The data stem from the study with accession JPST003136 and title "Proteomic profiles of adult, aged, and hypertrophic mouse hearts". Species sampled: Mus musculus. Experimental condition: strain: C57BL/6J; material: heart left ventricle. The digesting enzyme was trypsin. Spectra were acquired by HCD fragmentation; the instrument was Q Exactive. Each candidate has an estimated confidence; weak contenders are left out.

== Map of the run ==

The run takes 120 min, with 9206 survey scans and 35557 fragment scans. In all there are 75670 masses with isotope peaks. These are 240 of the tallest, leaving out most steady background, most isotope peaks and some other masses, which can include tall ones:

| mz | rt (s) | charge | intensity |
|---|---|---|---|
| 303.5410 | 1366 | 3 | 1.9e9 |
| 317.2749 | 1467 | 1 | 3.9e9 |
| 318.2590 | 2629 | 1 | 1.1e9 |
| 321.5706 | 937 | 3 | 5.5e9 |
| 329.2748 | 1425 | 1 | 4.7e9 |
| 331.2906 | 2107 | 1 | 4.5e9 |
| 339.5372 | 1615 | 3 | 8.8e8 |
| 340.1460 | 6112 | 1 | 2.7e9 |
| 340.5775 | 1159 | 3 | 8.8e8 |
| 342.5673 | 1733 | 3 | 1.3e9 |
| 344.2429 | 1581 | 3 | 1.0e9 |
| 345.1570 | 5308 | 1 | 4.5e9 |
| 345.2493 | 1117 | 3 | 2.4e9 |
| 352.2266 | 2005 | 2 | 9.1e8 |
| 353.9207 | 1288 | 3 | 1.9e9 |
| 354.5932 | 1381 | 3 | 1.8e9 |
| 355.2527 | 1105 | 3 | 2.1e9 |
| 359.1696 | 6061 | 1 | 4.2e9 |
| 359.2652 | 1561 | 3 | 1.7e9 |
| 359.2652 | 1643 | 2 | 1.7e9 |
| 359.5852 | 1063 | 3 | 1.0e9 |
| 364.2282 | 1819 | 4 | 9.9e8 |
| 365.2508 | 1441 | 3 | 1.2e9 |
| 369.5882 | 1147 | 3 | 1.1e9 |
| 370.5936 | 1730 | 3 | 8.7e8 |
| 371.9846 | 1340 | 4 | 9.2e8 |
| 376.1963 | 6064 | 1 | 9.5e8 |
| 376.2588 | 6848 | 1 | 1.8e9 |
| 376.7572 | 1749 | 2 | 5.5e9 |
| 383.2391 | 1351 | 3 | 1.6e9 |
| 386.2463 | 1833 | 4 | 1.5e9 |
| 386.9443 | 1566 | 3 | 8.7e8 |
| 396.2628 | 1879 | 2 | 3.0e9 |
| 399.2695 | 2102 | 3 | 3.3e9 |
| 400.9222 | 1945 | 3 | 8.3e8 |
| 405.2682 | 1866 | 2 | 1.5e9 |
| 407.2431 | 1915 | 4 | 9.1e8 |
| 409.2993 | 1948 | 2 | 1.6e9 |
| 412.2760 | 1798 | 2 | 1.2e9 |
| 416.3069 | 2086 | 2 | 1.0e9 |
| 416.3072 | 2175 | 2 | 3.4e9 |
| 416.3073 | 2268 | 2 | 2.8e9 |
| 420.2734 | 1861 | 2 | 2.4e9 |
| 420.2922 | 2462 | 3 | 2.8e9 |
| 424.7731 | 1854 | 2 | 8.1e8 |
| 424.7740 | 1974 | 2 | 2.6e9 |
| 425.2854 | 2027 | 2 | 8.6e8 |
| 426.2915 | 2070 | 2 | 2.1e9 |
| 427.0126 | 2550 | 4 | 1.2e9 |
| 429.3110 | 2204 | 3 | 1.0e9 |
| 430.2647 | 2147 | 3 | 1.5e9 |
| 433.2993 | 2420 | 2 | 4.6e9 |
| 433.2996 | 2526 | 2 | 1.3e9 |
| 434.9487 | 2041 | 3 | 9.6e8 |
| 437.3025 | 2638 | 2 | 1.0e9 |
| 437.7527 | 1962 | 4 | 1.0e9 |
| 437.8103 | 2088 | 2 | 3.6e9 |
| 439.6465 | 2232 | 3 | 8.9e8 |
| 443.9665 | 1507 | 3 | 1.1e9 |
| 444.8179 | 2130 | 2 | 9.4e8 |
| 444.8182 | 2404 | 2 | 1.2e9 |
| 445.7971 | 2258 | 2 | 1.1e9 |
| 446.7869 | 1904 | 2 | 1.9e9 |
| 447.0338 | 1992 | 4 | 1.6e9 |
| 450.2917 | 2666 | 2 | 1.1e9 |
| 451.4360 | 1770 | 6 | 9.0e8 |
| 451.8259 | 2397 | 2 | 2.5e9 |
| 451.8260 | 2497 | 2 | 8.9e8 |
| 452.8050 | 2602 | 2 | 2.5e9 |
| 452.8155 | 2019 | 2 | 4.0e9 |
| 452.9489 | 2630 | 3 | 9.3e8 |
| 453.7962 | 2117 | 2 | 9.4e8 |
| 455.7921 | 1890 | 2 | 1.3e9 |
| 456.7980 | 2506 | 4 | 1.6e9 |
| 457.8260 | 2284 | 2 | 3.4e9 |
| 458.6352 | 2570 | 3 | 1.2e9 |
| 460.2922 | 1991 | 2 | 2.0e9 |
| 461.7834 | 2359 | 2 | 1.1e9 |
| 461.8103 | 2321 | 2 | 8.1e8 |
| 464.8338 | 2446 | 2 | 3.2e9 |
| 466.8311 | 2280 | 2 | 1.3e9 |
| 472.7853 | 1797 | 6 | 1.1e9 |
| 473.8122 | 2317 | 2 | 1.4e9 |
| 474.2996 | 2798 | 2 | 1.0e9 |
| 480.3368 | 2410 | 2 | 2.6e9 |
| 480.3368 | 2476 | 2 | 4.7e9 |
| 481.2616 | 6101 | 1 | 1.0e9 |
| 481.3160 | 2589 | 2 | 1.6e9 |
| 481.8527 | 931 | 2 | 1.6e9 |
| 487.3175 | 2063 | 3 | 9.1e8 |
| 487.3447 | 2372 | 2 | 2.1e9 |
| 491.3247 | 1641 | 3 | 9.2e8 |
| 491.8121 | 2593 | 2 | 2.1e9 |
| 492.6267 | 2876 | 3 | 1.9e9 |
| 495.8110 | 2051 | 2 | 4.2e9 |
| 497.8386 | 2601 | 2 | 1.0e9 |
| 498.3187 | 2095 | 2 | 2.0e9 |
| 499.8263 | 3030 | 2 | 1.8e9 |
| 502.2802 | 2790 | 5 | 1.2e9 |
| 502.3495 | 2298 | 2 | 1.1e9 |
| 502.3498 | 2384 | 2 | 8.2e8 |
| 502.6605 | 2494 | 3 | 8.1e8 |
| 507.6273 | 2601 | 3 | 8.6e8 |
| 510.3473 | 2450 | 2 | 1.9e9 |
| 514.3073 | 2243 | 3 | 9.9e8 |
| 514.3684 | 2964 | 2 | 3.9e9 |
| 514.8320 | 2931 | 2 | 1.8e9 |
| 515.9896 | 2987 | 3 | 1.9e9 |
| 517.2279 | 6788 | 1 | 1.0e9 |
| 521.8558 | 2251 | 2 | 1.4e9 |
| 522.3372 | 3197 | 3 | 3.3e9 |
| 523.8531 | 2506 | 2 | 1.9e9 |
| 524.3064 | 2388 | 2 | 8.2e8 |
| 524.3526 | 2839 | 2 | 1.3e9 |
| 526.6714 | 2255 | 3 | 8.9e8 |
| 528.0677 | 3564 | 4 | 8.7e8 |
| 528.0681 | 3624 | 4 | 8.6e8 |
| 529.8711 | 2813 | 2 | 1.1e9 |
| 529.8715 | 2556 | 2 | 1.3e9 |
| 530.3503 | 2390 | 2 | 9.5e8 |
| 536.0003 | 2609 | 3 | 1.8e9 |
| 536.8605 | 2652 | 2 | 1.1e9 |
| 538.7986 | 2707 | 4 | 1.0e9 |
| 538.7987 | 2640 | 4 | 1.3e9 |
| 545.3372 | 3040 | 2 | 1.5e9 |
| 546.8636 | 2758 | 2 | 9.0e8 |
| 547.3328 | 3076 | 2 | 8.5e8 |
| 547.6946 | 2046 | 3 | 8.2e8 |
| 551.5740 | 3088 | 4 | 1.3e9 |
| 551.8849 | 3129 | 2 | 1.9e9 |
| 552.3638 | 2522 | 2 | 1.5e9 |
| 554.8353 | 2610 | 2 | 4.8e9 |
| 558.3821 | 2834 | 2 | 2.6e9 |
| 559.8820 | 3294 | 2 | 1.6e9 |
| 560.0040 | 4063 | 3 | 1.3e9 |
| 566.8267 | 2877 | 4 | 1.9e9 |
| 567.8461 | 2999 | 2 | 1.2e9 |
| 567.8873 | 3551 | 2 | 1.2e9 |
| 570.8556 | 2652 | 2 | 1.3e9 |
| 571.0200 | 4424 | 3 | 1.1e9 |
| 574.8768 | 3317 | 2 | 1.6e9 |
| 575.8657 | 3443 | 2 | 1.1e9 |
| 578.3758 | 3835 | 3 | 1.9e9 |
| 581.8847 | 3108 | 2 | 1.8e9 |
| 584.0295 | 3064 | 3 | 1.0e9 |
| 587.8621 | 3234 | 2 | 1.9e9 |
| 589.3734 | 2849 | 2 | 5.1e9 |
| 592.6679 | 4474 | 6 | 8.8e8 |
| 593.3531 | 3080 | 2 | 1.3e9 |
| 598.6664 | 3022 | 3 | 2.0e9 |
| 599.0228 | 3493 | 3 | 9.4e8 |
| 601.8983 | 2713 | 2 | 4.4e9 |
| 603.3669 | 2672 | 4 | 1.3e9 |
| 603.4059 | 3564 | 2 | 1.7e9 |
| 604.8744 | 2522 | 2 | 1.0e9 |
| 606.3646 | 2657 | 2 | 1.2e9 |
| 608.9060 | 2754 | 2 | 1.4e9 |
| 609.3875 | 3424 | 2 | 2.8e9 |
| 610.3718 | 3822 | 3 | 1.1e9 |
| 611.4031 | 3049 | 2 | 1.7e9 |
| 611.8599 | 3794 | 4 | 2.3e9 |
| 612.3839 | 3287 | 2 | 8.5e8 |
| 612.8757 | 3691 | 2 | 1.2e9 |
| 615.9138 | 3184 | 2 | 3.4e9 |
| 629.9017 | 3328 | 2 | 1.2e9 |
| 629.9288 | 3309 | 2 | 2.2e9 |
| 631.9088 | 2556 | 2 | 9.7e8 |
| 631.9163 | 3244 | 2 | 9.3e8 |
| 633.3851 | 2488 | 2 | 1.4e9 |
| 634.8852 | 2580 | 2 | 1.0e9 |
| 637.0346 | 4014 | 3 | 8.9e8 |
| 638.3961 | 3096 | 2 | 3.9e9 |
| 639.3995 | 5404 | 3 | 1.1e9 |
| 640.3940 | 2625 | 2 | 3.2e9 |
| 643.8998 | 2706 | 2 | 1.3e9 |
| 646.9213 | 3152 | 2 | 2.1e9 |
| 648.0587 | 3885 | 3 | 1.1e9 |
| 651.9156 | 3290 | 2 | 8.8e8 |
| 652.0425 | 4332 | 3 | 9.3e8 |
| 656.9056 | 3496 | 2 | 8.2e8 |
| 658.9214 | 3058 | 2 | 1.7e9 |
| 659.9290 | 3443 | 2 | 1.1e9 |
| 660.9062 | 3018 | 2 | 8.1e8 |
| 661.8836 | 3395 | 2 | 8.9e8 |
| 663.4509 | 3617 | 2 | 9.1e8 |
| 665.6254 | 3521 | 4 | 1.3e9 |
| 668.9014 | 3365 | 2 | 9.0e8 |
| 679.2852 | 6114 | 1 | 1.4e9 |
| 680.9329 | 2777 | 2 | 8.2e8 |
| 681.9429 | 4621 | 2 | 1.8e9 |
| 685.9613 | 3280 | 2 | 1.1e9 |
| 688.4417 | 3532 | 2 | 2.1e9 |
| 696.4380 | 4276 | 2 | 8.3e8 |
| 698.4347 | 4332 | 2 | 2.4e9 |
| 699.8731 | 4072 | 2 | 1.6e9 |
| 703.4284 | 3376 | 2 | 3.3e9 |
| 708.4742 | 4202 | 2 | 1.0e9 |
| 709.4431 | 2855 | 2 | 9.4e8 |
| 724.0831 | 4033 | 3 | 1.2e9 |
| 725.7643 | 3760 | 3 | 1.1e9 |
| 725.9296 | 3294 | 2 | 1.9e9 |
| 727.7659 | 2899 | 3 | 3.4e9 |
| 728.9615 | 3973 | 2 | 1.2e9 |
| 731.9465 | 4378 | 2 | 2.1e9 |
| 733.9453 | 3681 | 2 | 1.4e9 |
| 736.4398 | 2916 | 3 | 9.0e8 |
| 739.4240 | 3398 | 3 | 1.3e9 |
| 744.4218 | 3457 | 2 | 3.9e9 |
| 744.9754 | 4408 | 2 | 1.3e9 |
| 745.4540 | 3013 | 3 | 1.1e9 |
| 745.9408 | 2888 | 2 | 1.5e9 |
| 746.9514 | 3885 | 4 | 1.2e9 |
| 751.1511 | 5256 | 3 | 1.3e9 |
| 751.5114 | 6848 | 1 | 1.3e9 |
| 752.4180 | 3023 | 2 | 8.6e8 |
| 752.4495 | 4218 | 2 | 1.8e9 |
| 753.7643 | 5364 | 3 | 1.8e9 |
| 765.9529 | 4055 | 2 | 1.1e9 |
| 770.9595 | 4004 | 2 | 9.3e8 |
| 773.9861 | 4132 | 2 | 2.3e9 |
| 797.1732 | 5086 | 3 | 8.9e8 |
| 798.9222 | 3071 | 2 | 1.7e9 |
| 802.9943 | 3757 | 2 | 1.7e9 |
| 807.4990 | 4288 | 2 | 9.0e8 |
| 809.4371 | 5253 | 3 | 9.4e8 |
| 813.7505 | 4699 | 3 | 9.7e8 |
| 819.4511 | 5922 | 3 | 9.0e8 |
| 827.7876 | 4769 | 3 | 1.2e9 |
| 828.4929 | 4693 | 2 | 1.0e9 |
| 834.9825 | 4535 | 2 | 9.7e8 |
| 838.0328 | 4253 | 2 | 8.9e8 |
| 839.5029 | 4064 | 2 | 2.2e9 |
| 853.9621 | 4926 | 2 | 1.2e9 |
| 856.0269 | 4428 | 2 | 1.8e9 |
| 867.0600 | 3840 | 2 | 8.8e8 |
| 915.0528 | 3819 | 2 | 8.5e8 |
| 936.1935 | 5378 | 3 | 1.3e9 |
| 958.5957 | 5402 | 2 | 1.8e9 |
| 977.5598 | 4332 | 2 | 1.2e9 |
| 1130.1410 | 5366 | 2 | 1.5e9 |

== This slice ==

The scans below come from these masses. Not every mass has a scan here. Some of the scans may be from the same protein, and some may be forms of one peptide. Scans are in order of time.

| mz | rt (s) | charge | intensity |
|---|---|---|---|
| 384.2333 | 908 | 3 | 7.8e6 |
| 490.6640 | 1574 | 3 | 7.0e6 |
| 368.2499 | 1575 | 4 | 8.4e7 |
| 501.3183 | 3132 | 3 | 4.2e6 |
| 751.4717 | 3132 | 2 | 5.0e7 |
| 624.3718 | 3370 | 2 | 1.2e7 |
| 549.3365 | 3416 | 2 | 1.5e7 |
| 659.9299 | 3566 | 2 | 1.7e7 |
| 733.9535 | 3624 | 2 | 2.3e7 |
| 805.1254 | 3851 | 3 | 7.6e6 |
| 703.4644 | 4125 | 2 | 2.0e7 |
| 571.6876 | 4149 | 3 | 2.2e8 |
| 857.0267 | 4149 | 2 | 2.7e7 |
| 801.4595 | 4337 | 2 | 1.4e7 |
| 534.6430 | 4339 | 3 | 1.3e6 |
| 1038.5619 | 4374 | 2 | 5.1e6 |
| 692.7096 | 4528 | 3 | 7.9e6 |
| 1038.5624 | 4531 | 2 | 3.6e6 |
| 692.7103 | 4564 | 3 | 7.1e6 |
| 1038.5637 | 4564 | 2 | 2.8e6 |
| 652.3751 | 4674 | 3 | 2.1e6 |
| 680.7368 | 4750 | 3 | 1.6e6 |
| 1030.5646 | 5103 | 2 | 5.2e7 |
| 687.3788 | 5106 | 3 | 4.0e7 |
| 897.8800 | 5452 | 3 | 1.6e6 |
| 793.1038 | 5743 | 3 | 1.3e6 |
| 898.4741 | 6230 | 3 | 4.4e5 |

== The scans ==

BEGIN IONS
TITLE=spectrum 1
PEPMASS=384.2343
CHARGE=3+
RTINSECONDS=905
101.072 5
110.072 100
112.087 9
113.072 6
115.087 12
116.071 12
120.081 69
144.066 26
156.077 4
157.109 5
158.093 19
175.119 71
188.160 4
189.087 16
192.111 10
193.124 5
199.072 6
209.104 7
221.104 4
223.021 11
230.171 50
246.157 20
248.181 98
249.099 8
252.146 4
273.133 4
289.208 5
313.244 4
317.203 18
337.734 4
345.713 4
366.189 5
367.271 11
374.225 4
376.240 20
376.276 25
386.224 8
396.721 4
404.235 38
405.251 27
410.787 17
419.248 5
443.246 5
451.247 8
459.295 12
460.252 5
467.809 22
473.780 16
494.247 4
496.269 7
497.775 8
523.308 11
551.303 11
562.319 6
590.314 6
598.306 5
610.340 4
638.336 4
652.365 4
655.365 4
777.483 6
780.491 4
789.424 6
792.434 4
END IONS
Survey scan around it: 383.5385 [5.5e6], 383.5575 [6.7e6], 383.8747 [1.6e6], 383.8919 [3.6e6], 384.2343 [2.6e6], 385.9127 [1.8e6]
Best candidate: none found

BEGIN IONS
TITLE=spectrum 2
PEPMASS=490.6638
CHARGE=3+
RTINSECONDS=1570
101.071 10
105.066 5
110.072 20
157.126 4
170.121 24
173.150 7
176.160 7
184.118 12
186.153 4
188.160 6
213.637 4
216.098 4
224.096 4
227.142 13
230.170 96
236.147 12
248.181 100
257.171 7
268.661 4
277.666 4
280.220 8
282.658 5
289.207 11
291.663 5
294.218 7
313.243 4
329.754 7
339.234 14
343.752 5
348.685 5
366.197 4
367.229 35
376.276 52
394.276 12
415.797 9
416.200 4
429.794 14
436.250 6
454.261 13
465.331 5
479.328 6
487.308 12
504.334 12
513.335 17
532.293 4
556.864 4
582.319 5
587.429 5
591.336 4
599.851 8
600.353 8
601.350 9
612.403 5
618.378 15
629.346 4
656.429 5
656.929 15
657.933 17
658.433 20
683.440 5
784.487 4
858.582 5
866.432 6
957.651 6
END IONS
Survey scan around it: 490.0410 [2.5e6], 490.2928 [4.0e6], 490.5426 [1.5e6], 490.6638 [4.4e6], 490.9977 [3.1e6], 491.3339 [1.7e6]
Best candidate: [+229.1629]-K[+229.1629]VTAVHK[+229.1629], probability 99%
From: Isocitrate dehydrogenase [NAD] subunit, mitochondrial (Idh3b, Q91VA7)
Labelled peaks:
y1+ +K[+229.1629]: 376.276
y2+ +H: 513.335
y2++: 257.171
y3+ +V: 612.403
y4+ +A: 683.440
y5+ +T: 784.487
b1+ +[+229.1629]-K[+229.1629]: 587.429
b1++: 294.218
b2++ +V: 343.752
b3++ +T: 394.276
b4+ +A: 858.582
b4++: 429.794
b5+ +V: 957.651
b5++: 479.328
immonium H: 110.072
intact tag: 230.170

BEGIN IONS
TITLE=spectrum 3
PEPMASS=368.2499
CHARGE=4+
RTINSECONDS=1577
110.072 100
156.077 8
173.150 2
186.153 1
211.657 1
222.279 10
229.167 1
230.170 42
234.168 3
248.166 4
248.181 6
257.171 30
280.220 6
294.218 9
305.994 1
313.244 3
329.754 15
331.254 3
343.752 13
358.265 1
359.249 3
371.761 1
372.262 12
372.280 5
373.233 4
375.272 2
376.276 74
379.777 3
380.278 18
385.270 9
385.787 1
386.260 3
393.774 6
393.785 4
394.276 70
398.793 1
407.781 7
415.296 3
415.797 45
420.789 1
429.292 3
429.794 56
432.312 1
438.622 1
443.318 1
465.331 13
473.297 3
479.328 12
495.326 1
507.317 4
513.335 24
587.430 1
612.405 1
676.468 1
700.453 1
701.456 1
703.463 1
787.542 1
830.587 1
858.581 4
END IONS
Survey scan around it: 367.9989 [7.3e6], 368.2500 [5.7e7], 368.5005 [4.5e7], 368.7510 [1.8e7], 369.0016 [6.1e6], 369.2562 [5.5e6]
The same neutral mass as scan 2, at another charge and at about the same time. Shared peaks include that scan's b3++, b4+, b4++, b5++, y1+, y2+, y2++ and y3+.
Best candidate: [+229.1629]-K[+229.1629]VTAVHK[+229.1629], probability 99%
From: Isocitrate dehydrogenase [NAD] subunit, mitochondrial (Idh3b, Q91VA7)
Labelled peaks:
y1+ +K[+229.1629]: 376.276
y2+ +H: 513.335
y2++: 257.171
y3+ +V: 612.405
b1+ +[+229.1629]-K[+229.1629]: 587.430
b1++: 294.218
b2++ +V: 343.752
b3+ +T: 787.542
b3++: 394.276
b4+ +A: 858.581
b4++: 429.794
b5++ +V: 479.328
y1-H2O+: 358.265
y1-NH3+: 359.249
y2-H2O+: 495.326
b3-H2O++: 385.270
b4-H2O++: 420.789
a4+: 830.587
immonium H: 110.072
intact tag: 230.170

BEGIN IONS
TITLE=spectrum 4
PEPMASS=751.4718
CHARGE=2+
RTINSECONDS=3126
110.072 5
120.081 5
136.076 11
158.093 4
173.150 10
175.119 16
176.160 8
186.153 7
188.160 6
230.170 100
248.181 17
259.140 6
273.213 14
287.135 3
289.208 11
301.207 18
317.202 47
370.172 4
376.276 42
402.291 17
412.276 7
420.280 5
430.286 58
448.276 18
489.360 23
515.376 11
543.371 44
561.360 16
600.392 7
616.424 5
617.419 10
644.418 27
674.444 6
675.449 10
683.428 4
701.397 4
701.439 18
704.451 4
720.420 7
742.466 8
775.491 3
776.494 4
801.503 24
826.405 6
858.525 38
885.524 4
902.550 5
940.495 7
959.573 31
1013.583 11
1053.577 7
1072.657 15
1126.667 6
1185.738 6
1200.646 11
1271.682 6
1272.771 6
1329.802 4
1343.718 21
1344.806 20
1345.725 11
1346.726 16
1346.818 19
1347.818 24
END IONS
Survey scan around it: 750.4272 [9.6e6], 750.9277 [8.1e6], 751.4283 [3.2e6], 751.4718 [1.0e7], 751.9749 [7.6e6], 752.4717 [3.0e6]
Best candidate: [+229.1629]-SLLTGPSQLK[+229.1629], probability 99%
From: Phosphoglucomutase-like protein 5 (Pgm5, Q8BZF8)
Labelled peaks:
y1+ +K[+229.1629]: 376.276
y2+ +L: 489.360
y3+ +Q: 617.419
y4+ +S: 704.451
y5+ +P: 801.503
y6+ +G: 858.525
y7+ +T: 959.573
y8+ +L: 1072.657
y9+ +L: 1185.738
b1+ +[+229.1629]-S: 317.202
b2+ +L: 430.286
b3+ +L: 543.371
b4+ +T: 644.418
b5+ +G: 701.439
b7+ +PS: 885.524
b8+ +Q: 1013.583
b9+ +L: 1126.667
y3-NH3+: 600.392
b2-H2O+: 412.276
b5-H2O+: 683.428
a1+: 289.208
a2+: 402.291
a3+: 515.376
a4+: 616.424
p-H2O++: 742.466
int GPSQ: 370.172
intact tag: 230.170

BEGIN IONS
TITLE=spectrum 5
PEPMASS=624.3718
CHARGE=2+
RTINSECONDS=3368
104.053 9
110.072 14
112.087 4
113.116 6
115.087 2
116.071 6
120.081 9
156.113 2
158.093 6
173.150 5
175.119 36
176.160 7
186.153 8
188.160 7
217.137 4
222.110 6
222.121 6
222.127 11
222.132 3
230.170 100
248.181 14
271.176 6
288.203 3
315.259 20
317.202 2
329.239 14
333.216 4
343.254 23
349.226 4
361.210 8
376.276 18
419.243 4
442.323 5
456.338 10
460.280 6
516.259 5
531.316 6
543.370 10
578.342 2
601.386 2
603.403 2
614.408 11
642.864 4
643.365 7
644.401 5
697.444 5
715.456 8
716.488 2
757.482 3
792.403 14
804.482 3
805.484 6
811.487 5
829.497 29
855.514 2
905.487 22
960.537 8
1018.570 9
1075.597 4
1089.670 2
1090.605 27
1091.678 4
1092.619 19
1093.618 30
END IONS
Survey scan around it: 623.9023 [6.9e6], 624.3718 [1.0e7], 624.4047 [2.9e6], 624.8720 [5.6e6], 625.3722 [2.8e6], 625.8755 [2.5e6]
Best candidate: [+229.1629]-LLSATNMLR, probability 99%
From: Isocitrate dehydrogenase [NAD] subunit, mitochondrial (Idh3b, Q91VA7)
Labelled peaks:
y1+ +R: 175.119
y2+ +L: 288.203
y3+ +M: 419.243
y7+: 792.403
y8+ +L: 905.487
b1+ +[+229.1629]-L: 343.254
b2+ +L: 456.338
b3+ +S: 543.370
b4+ +A: 614.408
b5+ +T: 715.456
b6+ +N: 829.497
b7+ +M: 960.537
y1-NH3+: 158.093
y2-NH3+: 271.176
y4-NH3+: 516.259
b5-H2O+: 697.444
b6-H2O+: 811.487
a1+: 315.259
immonium M: 104.053
immonium R-NH3: 112.087
intact tag: 230.170

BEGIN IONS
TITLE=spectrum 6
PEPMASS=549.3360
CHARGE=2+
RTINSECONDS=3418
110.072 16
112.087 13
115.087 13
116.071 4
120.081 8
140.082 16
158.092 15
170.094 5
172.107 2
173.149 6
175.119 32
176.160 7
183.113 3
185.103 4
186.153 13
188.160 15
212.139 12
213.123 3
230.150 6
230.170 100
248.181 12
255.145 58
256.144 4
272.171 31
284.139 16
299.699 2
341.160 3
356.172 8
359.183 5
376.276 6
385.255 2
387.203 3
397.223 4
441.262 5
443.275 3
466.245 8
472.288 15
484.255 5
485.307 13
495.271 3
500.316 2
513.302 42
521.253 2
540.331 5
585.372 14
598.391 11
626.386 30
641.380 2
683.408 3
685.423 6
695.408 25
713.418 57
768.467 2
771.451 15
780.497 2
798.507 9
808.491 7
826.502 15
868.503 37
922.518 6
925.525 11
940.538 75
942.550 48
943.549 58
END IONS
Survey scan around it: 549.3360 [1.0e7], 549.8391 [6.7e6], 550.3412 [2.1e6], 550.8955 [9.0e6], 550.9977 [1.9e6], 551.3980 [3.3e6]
Best candidate: [+229.1629]-PWISLPR, probability 90%
Labelled peaks:
y1+ +R: 175.119
y2+ +P: 272.171
y3+ +L: 385.255
y4+ +S: 472.288
y5+ +I: 585.372
y6+ +W: 771.451
b2+ +[+229.1629]-PW: 513.302
b3+ +I: 626.386
b4+ +S: 713.418
b5+ +L: 826.502
y1-NH3+: 158.092
y2-NH3+: 255.145
b4-H2O+: 695.408
b5-H2O+: 808.491
a2+: 485.307
a3+: 598.391
a4+: 685.423
a5+: 798.507
p-H2O++: 540.331
int WIS: 387.203
immonium R-NH3: 112.087
intact tag: 230.170

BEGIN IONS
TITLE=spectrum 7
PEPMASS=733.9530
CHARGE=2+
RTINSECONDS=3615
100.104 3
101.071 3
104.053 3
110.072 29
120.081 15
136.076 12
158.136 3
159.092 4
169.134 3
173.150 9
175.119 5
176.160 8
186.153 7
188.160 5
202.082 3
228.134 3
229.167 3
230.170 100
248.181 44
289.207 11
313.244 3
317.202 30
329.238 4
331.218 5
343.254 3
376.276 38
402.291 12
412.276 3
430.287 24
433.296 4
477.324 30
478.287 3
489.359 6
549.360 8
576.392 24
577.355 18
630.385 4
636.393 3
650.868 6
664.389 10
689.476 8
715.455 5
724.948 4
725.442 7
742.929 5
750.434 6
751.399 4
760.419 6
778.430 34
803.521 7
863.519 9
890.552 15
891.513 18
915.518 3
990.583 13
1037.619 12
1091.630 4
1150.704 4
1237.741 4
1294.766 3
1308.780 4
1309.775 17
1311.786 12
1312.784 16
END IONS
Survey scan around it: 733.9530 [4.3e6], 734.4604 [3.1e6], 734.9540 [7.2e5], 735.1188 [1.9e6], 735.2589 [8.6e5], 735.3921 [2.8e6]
Best candidate: [+229.1629]-SLFSNIVTK[+229.1629], probability 99%
From: Bifunctional purine biosynthesis protein ATIC (Atic, Q9CWJ9)
Labelled peaks:
y1+ +K[+229.1629]: 376.276
y2+ +T: 477.324
y3+ +V: 576.392
y4+ +I: 689.476
y5+ +N: 803.521
y6+ +S: 890.552
y7+ +F: 1037.619
y8+ +L: 1150.704
b1+ +[+229.1629]-S: 317.202
b2+ +L: 430.287
b3+ +F: 577.355
b4+ +S: 664.389
b5+ +N: 778.430
b6+ +I: 891.513
b7+ +V: 990.583
b8+ +T: 1091.630
b2-H2O+: 412.276
b5-H2O+: 760.419
a1+: 289.207
a2+: 402.291
a3+: 549.360
a4+: 636.393
a5+: 750.434
a6+: 863.519
p-H2O++: 724.948
p-NH3++: 725.442
int SN: 202.082
int NI: 228.134
immonium F: 120.081
intact tag: 230.170

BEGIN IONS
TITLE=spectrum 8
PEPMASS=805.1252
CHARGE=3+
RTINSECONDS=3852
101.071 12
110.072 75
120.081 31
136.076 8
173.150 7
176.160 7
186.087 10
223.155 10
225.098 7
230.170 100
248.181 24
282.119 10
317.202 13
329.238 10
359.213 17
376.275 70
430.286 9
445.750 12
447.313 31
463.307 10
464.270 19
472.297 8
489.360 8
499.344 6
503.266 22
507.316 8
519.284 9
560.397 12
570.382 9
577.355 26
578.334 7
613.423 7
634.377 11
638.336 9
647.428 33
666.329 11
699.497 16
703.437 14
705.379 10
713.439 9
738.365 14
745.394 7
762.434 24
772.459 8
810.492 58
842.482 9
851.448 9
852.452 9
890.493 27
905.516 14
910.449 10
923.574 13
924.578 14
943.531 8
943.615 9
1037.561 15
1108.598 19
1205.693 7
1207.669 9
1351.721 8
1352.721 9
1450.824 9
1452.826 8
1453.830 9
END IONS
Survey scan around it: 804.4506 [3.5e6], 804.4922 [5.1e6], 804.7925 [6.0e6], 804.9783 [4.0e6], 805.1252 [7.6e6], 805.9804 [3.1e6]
Best candidate: [+229.1629]-SFIGQQFAVGSHIYSIAK[+229.1629] selected as M+2, probability 99%
From: Phosphoglucomutase-like protein 5 (Pgm5, Q8BZF8)
Labelled peaks:
y1+ +K[+229.1629]: 376.275
y2+ +A: 447.313
y3+ +I: 560.397
y4+ +S: 647.428
y5+ +Y: 810.492
y6+ +I: 923.574
b1+ +[+229.1629]-S: 317.202
b2+ +F: 464.270
b3+ +I: 577.355
b4+ +G: 634.377
b5+ +Q: 762.434
b6+ +Q: 890.493
b7+ +F: 1037.561
b8+ +A: 1108.598
b9+ +V: 1207.669
b11+ +GS: 1351.721
y2-NH3+: 430.286
int GQ: 186.087
int SH: 225.098
int GSH: 282.119
immonium Q: 101.071
immonium H: 110.072
immonium F: 120.081
immonium Y: 136.076
intact tag: 230.170
y6+ isotope: 924.578
b11+ isotope: 1352.721

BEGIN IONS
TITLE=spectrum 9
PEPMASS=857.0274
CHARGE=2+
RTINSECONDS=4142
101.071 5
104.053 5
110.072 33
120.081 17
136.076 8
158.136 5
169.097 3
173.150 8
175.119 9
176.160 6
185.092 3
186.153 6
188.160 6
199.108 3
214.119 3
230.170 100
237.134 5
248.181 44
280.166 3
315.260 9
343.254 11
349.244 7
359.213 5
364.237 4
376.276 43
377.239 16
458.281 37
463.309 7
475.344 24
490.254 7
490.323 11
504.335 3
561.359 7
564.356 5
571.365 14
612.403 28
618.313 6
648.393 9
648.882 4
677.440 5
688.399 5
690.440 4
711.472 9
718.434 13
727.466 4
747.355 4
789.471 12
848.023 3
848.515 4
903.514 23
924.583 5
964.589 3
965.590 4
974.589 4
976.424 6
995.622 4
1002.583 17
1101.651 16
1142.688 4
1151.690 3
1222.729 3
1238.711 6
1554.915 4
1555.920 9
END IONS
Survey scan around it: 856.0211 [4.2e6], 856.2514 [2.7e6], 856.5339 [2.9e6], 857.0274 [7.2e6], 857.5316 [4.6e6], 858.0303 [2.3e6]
Best candidate: [+229.1629]-LDLFANVVHVK[+229.1629], probability 99%
From: Isocitrate dehydrogenase [NAD] subunit, mitochondrial (Idh3b, Q91VA7)
Labelled peaks:
y1+ +K[+229.1629]: 376.276
y2+ +V: 475.344
y3+ +H: 612.403
y4+ +V: 711.472
y6+ +NV: 924.583
y7+ +A: 995.622
y8+ +F: 1142.688
b1+ +[+229.1629]-L: 343.254
b2+ +D: 458.281
b3+ +L: 571.365
b4+ +F: 718.434
b5+ +A: 789.471
b6+ +N: 903.514
b7+ +V: 1002.583
b8+ +V: 1101.651
b9+ +H: 1238.711
a1+: 315.260
a4+: 690.440
a7+: 974.589
p-H2O++: 848.023
p-NH3++: 848.515
int NV: 214.119
int VH: 237.134
immonium H: 110.072
immonium F: 120.081
intact tag: 230.170
Likely co-fragmented peptide: [+229.1629]-FLASVSTVLTSK[+229.1629]/2 at m/z 856.02, with y2+ 463.309, b2+ 490.323, b3+ 561.359, y3+ 564.356, b4+ 648.393, y4+ 677.440, y7+ 964.589

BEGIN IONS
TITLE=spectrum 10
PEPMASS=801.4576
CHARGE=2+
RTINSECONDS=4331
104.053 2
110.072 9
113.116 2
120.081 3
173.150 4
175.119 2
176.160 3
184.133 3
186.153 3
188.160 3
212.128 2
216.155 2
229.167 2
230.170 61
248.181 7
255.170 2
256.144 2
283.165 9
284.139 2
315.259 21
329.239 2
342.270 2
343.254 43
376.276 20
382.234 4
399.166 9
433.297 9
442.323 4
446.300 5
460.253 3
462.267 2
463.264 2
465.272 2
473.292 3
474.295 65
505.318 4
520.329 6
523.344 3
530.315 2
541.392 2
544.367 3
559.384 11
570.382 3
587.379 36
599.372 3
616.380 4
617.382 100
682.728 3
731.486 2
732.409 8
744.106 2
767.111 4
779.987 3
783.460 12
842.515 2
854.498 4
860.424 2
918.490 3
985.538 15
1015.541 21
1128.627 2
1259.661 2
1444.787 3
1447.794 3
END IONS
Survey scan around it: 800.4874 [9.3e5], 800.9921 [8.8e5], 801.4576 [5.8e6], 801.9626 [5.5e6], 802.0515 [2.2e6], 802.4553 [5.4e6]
Best candidate: [+229.1629]-IMLPWDPSGK[+229.1629], probability 99%
From: Small ribosomal subunit protein uS3 (Rps3, P62908)
Labelled peaks:
y1+ +K[+229.1629]: 376.276
y2+ +G: 433.297
y3+ +S: 520.329
y4+ +P: 617.382
y5+ +D: 732.409
y6+ +W: 918.490
y7+ +P: 1015.541
y8+ +L: 1128.627
y9+ +M: 1259.661
b1+ +[+229.1629]-I: 343.254
b2+ +M: 474.295
b3+ +L: 587.379
b6+ +PWD: 985.538
y4-H2O+: 599.372
a1+: 315.259
a2+: 446.300
a3+: 559.384
int PW-CO: 256.144
int PW: 284.139
int PWD: 399.166
immonium M: 104.053
intact tag: 230.170

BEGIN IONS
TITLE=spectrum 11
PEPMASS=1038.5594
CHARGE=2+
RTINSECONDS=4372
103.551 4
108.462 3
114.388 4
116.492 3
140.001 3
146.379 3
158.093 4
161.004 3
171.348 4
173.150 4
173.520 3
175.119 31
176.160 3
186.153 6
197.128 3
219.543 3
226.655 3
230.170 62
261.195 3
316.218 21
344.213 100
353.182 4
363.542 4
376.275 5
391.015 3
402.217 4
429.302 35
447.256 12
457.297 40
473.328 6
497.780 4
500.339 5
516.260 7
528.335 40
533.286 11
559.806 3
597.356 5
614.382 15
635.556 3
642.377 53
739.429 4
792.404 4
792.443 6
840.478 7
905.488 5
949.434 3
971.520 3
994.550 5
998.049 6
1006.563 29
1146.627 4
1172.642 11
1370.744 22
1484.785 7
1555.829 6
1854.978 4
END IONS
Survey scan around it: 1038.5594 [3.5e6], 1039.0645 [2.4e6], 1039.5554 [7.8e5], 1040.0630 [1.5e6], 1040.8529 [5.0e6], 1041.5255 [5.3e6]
Against scan 5, this peptide measures about 828.38 Da heavier. Shared peaks include that scan's y1+, y7+ and y8+.
Best candidate: [+229.1629]-NIANPTAM[+15.9949]LLSATNMLR, probability 99%
From: Isocitrate dehydrogenase [NAD] subunit, mitochondrial (Idh3b, Q91VA7)
Labelled peaks:
y1+ +R: 175.119
y4+ +NML: 533.286
y7+ +SAT: 792.404
y8+ +L: 905.488
b1+ +[+229.1629]-N: 344.213
b2+ +I: 457.297
b3+ +A: 528.335
b4+ +N: 642.377
b5+ +P: 739.429
b6+ +T: 840.478
y1-NH3+: 158.093
y3-NH3+: 402.217
y4-NH3+: 516.260
y11-CH4SO+: 1172.642
y13-CH4SO+: 1370.744
y14-CH4SO+: 1484.785
y15-CH4SO+: 1555.829
b8-CH4SO+: 994.550
a1+: 316.218
a2+: 429.302
a3+: 500.339
a4+: 614.382
p-CH4SO++: 1006.563
intact tag: 230.170

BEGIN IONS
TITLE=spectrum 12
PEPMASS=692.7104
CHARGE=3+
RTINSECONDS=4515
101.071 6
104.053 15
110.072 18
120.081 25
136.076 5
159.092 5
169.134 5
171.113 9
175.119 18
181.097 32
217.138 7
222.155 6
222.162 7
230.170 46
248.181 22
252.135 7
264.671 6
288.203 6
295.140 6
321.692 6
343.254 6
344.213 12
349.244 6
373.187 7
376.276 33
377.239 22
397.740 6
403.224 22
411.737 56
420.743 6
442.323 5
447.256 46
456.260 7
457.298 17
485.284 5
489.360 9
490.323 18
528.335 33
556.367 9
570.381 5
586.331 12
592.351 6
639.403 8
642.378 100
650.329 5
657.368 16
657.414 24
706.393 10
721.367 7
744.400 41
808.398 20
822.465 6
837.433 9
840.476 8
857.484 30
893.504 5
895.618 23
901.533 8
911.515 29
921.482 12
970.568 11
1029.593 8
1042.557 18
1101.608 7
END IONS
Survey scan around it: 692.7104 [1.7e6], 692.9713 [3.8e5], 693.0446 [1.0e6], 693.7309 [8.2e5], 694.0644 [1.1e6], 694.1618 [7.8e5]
Same neutral mass as scan 11, in a different charge state, but 2 min later. A modification may sit on another residue here, which would move the fragments between the two sites. The peaks in common include that scan's b1+, b2+, b3+, b4+, b6+ and y1+.
Best candidate: [+229.1629]-NIANPTAMLLSATNM[+15.9949]LR, probability 99%
From: Isocitrate dehydrogenase [NAD] subunit, mitochondrial (Idh3b, Q91VA7)
Labelled peaks:
y1+ +R: 175.119
y2+ +L: 288.203
y5+ +TNM[+15.9949]: 650.329
y6+ +A: 721.367
y7+ +S: 808.398
y8+ +L: 921.482
b1+ +[+229.1629]-N: 344.213
b2+ +I: 457.298
b3+ +A: 528.335
b4+ +N: 642.378
b6+ +PT: 840.476
b7+ +A: 911.515
b8+ +M: 1042.557
y4-CH4SO+: 485.284
y5-CH4SO+: 586.331
y6-CH4SO+: 657.368
y7-CH4SO+: 744.400
y8-CH4SO+: 857.484
y9-CH4SO+: 970.568
y10-CH4SO+: 1101.608
b6-H2O+: 822.465
b7-H2O+: 893.504
immonium M: 104.053
intact tag: 230.170

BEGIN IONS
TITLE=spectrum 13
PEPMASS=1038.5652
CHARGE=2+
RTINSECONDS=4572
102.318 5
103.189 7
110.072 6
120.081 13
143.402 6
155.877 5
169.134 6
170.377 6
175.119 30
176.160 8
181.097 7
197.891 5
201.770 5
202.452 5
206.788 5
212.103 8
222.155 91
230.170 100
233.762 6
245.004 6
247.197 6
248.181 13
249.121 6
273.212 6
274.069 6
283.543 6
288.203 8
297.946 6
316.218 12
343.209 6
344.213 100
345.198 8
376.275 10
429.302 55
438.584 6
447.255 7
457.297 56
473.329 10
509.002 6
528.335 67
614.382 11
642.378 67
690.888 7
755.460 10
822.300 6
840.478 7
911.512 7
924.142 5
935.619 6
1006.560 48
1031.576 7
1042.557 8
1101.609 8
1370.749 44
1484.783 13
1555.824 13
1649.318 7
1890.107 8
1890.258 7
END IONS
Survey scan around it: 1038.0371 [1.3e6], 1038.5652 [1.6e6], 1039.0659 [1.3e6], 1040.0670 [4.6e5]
The same neutral mass as scan 12, in a different charge state. Recurring here: that scan's b2+, b3+, b4+, b6+, b7+, b8+, y1+ and y2+.
Best candidate: [+229.1629]-NIANPTAMLLSATNM[+15.9949]LR, probability 85%; or [+229.1629]-NIANPTAM[+15.9949]LLSATNMLR, probability 10%
From: Isocitrate dehydrogenase [NAD] subunit, mitochondrial (Idh3b, Q91VA7)
Labelled peaks for the leading candidate:
y1+ +R: 175.119
y2+ +L: 288.203
b1+ +[+229.1629]-N: 344.213
b2+ +I: 457.297
b3+ +A: 528.335
b4+ +N: 642.378
b6+ +PT: 840.478
b7+ +A: 911.512
b8+ +M: 1042.557
y10-CH4SO+: 1101.609
y13-CH4SO+: 1370.749
y14-CH4SO+: 1484.783
y15-CH4SO+: 1555.824
a1+: 316.218
a2+: 429.302
a4+: 614.382
p-CH4SO++: 1006.560
int NP: 212.103
intact tag: 230.170

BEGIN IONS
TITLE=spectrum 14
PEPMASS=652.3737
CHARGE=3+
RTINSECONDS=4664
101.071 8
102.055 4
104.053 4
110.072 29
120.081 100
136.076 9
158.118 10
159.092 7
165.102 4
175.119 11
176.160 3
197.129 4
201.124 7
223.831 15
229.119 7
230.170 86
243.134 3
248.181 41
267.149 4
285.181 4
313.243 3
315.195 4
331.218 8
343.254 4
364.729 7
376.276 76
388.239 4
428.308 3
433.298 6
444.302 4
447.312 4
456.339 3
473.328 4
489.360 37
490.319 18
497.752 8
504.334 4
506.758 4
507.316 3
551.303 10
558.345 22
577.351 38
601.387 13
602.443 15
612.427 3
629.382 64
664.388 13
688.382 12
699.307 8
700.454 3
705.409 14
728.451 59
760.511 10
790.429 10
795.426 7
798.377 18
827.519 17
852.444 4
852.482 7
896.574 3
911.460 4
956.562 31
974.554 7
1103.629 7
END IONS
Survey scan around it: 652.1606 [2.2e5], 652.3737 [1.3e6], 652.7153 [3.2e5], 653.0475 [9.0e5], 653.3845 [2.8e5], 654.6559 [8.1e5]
Best candidate: [+229.1629]-TINAVVEFFQSNK[+229.1629], probability 99%
From: Intermembrane lipid transfer protein VPS13C (Vps13c, Q8BX70)
Labelled peaks:
y1+ +K[+229.1629]: 376.276
y2+ +N: 490.319
y3+ +S: 577.351
y4+ +Q: 705.409
y5+ +F: 852.482
b1+ +[+229.1629]-T: 331.218
b2+ +I: 444.302
b3+ +N: 558.345
b4+ +A: 629.382
b5+ +V: 728.451
b6+ +V: 827.519
b7+ +E: 956.562
b8+ +F: 1103.629
y4-NH3+: 688.382
a4+: 601.387
a5+: 700.454
int VE-CO: 201.124
int VE: 229.119
immonium Q: 101.071
immonium E: 102.055
immonium F: 120.081
intact tag: 230.170

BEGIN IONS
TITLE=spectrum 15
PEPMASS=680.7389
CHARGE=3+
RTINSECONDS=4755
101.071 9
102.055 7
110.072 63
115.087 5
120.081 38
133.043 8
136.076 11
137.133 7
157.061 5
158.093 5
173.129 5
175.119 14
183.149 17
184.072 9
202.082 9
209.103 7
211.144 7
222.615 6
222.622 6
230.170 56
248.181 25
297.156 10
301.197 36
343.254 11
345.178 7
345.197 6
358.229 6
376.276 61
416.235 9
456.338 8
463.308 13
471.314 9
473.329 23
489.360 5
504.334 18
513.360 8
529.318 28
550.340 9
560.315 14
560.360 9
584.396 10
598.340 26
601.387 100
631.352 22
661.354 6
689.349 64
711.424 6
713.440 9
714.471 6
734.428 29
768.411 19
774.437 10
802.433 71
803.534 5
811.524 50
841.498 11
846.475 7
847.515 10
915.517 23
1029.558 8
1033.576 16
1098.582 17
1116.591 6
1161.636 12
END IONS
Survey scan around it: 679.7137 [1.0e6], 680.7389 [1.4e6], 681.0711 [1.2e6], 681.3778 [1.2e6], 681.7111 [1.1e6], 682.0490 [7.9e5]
Best candidate: [+229.1629]-DALC[+57.0215]LINSIPLPQK[+229.1629], probability 99%
From: Intermembrane lipid transfer protein VPS13C (Vps13c, Q8BX70)
Labelled peaks:
y1+ +K[+229.1629]: 376.276
y2+ +Q: 504.334
y3+ +P: 601.387
y3++: 301.197
y4+ +L: 714.471
y5+ +P: 811.524
b1+ +[+229.1629]-D: 345.197
b2+ +A: 416.235
b3+ +L: 529.318
b4+ +C[+57.0215]: 689.349
b5+ +L: 802.433
b6+ +I: 915.517
b7+ +N: 1029.558
b8+ +S: 1116.591
b8-H2O+: 1098.582
a4+: 661.354
a5+: 774.437
int IP-CO: 183.149
int NS-H2O: 184.072
int NS: 202.082
int IP: 211.144
immonium Q: 101.071
immonium C(cam): 133.043
intact tag: 230.170
Likely co-fragmented peptide: [+229.1629]-LLYDLADQLHAAVGASR/3 at m/z 681.38, with y1+ 175.119, b2+ 456.338, y6+ 560.315, y7+ 631.352, b4+ 734.428, y8+ 768.411, b5+ 847.515, b7+ 1033.576, b8+ 1161.636

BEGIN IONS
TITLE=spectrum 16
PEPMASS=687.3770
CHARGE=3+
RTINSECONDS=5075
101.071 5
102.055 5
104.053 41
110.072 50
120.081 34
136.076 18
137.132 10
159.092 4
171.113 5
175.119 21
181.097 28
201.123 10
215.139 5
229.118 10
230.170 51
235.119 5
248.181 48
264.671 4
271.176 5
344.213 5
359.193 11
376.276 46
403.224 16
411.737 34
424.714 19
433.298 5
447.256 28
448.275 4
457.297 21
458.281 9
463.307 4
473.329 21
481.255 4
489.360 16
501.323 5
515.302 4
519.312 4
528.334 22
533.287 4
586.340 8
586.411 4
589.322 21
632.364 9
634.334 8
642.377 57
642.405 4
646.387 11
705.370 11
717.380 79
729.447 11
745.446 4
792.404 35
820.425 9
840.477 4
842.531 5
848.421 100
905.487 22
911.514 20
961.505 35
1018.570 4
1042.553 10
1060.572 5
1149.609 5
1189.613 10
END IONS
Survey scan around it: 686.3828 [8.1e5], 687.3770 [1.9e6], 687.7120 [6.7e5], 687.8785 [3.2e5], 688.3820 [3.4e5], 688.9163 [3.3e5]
Compared with scan 11, the neutral mass is about 16.00 Da lighter. Shared peaks include that scan's b2+, b3+, b4+, b6+, y1+, y4+, y7+ and y8+.
Best candidate: [+229.1629]-NIANPTAMLLSATNMLR, probability 99%
From: Isocitrate dehydrogenase [NAD] subunit, mitochondrial (Idh3b, Q91VA7)
Labelled peaks:
y1+ +R: 175.119
y4+ +NML: 533.287
y5+ +T: 634.334
y6+ +A: 705.370
y7+ +S: 792.404
y8+ +L: 905.487
y9+ +L: 1018.570
y10+ +M: 1149.609
b1+ +[+229.1629]-N: 344.213
b2+ +I: 457.297
b3+ +A: 528.334
b4+ +N: 642.377
b6+ +PT: 840.477
b7+ +A: 911.514
b8+ +M: 1042.553
y2-NH3+: 271.176
immonium M: 104.053
intact tag: 230.170

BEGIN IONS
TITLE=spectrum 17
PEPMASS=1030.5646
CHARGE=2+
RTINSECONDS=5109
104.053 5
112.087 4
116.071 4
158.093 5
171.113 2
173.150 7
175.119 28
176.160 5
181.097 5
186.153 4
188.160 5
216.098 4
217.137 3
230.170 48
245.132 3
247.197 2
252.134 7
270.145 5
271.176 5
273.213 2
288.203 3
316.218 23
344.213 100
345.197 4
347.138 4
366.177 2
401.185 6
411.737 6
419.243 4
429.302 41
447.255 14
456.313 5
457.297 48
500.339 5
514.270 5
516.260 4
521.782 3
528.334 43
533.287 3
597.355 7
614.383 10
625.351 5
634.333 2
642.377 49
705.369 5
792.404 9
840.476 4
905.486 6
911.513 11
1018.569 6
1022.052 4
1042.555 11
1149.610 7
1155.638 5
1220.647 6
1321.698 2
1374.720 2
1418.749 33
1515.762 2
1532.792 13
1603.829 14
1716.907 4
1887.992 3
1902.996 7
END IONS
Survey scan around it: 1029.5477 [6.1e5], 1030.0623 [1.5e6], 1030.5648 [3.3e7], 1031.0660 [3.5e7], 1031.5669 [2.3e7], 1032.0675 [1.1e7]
Same neutral mass as scan 16, at another charge. Shared peaks include that scan's y1+, y4+, y5+, y6+, y7+, y8+, y9+ and y10+.
Best candidate: [+229.1629]-NIANPTAMLLSATNMLR, probability 99%
From: Isocitrate dehydrogenase [NAD] subunit, mitochondrial (Idh3b, Q91VA7)
Labelled peaks:
y1+ +R: 175.119
y2+ +L: 288.203
y3+ +M: 419.243
y4+ +N: 533.287
y5+ +T: 634.333
y6+ +A: 705.369
y7+ +S: 792.404
y8+ +L: 905.486
y9+ +L: 1018.569
y10+ +M: 1149.610
y11+ +A: 1220.647
y12+ +T: 1321.698
y13+ +P: 1418.749
y14+ +N: 1532.792
y15+ +A: 1603.829
y16+ +I: 1716.907
b1+ +[+229.1629]-N: 344.213
b2+ +I: 457.297
b3+ +A: 528.334
b4+ +N: 642.377
b6+ +PT: 840.476
b7+ +A: 911.513
b8+ +M: 1042.555
b9+ +L: 1155.638
y1-NH3+: 158.093
y2-NH3+: 271.176
y4-NH3+: 516.260
y14-NH3+: 1515.762
b4-NH3+: 625.351
a1+: 316.218
a2+: 429.302
a3+: 500.339
a4+: 614.383
p-NH3++: 1022.052
int TN: 216.098
int ML-CO: 217.137
int ML: 245.132
int PTA-H2O: 252.134
int PTA: 270.145
int TNM: 347.138
int PTAM: 401.185
int PTAML: 514.270
immonium M: 104.053
immonium R-NH3: 112.087
intact tag: 230.170

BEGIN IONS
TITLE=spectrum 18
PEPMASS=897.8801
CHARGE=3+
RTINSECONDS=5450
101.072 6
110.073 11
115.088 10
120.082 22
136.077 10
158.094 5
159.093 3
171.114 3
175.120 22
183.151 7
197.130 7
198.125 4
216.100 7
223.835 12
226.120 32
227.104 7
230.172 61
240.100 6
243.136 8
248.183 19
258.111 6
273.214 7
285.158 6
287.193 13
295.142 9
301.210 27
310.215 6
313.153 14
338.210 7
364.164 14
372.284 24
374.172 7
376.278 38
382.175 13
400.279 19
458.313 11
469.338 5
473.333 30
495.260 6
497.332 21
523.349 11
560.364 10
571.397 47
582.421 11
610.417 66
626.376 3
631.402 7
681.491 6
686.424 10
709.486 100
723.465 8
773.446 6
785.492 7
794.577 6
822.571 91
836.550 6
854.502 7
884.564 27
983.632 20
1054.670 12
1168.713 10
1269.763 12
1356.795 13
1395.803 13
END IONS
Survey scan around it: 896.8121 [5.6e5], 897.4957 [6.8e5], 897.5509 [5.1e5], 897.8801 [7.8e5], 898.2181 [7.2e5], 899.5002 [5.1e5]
Best candidate: [+229.1629]-APVIVIPQSSLSTNAVVVDLGLIR selected as M+1, probability 90%
From: Intermembrane lipid transfer protein VPS13C (Vps13c, Q8BX70)
Labelled peaks:
y1+ +R: 175.120
y4+ +GLI: 458.313
y5+ +L: 571.397
y6+ +D: 686.424
y7+ +V: 785.492
y8+ +V: 884.564
y9+ +V: 983.632
y10+ +A: 1054.670
y11+ +N: 1168.713
y12+ +T: 1269.763
y13+ +S: 1356.795
b1+ +[+229.1629]-A: 301.210
b3+ +PV: 497.332
b4+ +I: 610.417
b5+ +V: 709.486
b6+ +I: 822.571
y1-NH3+: 158.094
y12-H2O++: 626.376
a1+: 273.214
a3+: 469.338
a4+: 582.421
a5+: 681.491
a6+: 794.577
int AV: 171.114
int PV: 197.130
int PQ-CO: 198.125
int QS: 216.100
int PQ: 226.120
int NAV: 285.158
int PQS-H2O: 295.142
int PVI: 310.215
int PQS: 313.153
int STNA: 374.172
immonium Q: 101.072
intact tag: 230.172

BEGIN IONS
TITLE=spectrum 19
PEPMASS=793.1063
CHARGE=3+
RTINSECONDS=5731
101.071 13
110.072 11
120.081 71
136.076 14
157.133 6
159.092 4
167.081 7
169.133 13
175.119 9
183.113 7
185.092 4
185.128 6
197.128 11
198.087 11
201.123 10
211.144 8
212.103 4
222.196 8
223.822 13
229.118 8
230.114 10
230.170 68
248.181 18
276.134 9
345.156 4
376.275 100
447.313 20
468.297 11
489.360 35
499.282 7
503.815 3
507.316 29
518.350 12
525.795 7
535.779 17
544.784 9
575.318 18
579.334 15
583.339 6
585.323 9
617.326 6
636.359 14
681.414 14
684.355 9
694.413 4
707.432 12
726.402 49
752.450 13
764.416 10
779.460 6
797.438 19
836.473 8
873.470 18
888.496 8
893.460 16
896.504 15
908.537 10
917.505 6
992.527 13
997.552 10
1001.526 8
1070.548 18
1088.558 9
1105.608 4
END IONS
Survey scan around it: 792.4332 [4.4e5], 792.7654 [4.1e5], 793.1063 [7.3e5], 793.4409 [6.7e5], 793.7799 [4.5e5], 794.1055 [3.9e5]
Best candidate: [+229.1629]-YSVFFQSLAIVEQEMK[+229.1629], probability 90%
From: 26S proteasome non-ATPase regulatory subunit 6 (Psmd6, Q99JI4)
Labelled peaks:
y1+ +K[+229.1629]: 376.275
y2+ +M: 507.316
y3+ +E: 636.359
y4+ +Q: 764.416
y5+ +E: 893.460
y6+ +V: 992.527
y7+ +I: 1105.608
b3+ +[+229.1629]-YSV: 579.334
b4+ +F: 726.402
b5+ +F: 873.470
b6+ +Q: 1001.526
b7+ +S: 1088.558
b7-H2O+: 1070.548
int LA-CO: 157.133
int SL-H2O: 183.113
int LA: 185.128
int SL: 201.123
int VE: 229.118
int FQ: 276.134
immonium Q: 101.071
immonium F: 120.081
immonium Y: 136.076
intact tag: 230.170

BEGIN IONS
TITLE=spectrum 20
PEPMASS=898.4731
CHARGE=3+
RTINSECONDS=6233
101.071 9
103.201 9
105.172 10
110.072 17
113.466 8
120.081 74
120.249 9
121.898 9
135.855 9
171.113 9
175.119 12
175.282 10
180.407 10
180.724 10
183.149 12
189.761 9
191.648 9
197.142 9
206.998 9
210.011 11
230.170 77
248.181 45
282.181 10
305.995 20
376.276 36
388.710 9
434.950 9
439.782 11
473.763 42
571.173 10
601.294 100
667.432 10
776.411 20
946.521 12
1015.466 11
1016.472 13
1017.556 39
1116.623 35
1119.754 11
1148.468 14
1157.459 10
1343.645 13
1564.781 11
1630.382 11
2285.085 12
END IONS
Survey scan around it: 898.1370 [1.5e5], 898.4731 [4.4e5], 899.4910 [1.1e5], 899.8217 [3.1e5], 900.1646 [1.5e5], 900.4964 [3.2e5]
Best candidate: [+229.1629]-VDQGFLGAVISLFTPTTDPEAER selected as M+1, probability 90%
From: Intermembrane lipid transfer protein VPS13C (Vps13c, Q8BX70)
Labelled peaks:
y1+ +R: 175.119
y5+: 601.294
y9+: 1015.466
b5+: 776.411
b7+ +LG: 946.521
b8+ +A: 1017.556
b9+ +V: 1116.623
immonium Q: 101.071
immonium F: 120.081
intact tag: 230.170
y9+ isotope: 1016.472

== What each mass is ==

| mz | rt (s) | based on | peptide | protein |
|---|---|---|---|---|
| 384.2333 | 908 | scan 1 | unknown | - |
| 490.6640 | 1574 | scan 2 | [+229.1629]-K[+229.1629]VTAVHK[+229.1629] | Idh3b |
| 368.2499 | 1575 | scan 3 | [+229.1629]-K[+229.1629]VTAVHK[+229.1629] | Idh3b |
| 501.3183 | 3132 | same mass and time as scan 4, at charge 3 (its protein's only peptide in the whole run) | [+229.1629]-SLLTGPSQLK[+229.1629] | Pgm5 (rests on one peptide) |
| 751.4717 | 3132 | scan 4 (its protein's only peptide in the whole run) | [+229.1629]-SLLTGPSQLK[+229.1629] | Pgm5 (rests on one peptide) |
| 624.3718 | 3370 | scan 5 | [+229.1629]-LLSATNMLR | Idh3b |
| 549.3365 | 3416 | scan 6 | [+229.1629]-PWISLPR | - |
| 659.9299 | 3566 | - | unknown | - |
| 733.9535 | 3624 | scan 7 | [+229.1629]-SLFSNIVTK[+229.1629] | Atic |
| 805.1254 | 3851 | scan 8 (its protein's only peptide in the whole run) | [+229.1629]-SFIGQQFAVGSHIYSIAK[+229.1629] selected as M+2 | Pgm5 (rests on one peptide) |
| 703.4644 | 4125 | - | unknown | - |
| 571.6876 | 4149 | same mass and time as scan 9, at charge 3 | [+229.1629]-LDLFANVVHVK[+229.1629] | Idh3b |
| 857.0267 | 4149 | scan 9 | [+229.1629]-LDLFANVVHVK[+229.1629] | Idh3b |
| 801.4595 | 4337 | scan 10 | [+229.1629]-IMLPWDPSGK[+229.1629] | Rps3 |
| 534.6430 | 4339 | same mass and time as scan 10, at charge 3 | [+229.1629]-IMLPWDPSGK[+229.1629] | Rps3 |
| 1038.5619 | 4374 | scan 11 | [+229.1629]-NIANPTAM[+15.9949]LLSATNMLR | Idh3b |
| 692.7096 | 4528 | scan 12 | [+229.1629]-NIANPTAMLLSATNM[+15.9949]LR | Idh3b |
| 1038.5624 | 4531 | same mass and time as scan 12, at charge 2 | [+229.1629]-NIANPTAMLLSATNM[+15.9949]LR | Idh3b |
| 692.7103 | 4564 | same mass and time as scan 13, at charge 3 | [+229.1629]-NIANPTAMLLSATNM[+15.9949]LR (site uncertain) | Idh3b |
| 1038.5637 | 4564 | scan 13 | [+229.1629]-NIANPTAMLLSATNM[+15.9949]LR (site uncertain) | Idh3b |
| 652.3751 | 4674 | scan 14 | [+229.1629]-TINAVVEFFQSNK[+229.1629] | Vps13c |
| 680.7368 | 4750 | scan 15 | [+229.1629]-DALC[+57.0215]LINSIPLPQK[+229.1629] | Vps13c |
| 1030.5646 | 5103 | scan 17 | [+229.1629]-NIANPTAMLLSATNMLR | Idh3b |
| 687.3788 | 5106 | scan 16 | [+229.1629]-NIANPTAMLLSATNMLR | Idh3b |
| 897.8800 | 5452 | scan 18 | [+229.1629]-APVIVIPQSSLSTNAVVVDLGLIR selected as M+1 | Vps13c |
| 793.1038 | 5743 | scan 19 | [+229.1629]-YSVFFQSLAIVEQEMK[+229.1629] | Psmd6 |
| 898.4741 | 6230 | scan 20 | [+229.1629]-VDQGFLGAVISLFTPTTDPEAER selected as M+1 | Vps13c |

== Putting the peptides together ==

- Scans 2, 3, 5, 9, 11, 12, 13, 16 and 17: 4 peptides of Isocitrate dehydrogenase [NAD] subunit, mitochondrial (Idh3b, Q91VA7). These scans cover residues 135-145, 211-217 and 317-333 of its 384 residues.
- Scans 4 and 8: 2 peptides of Phosphoglucomutase-like protein 5 (Pgm5, Q8BZF8). These scans cover residues 215-224 and 458-475 of its 567 residues.
- Scans 14, 15, 18 and 20: 4 peptides of Intermembrane lipid transfer protein VPS13C (Vps13c, Q8BX70). These scans cover residues 639-651, 823-836, 1245-1268 and 3267-3289 of its 3748 residues.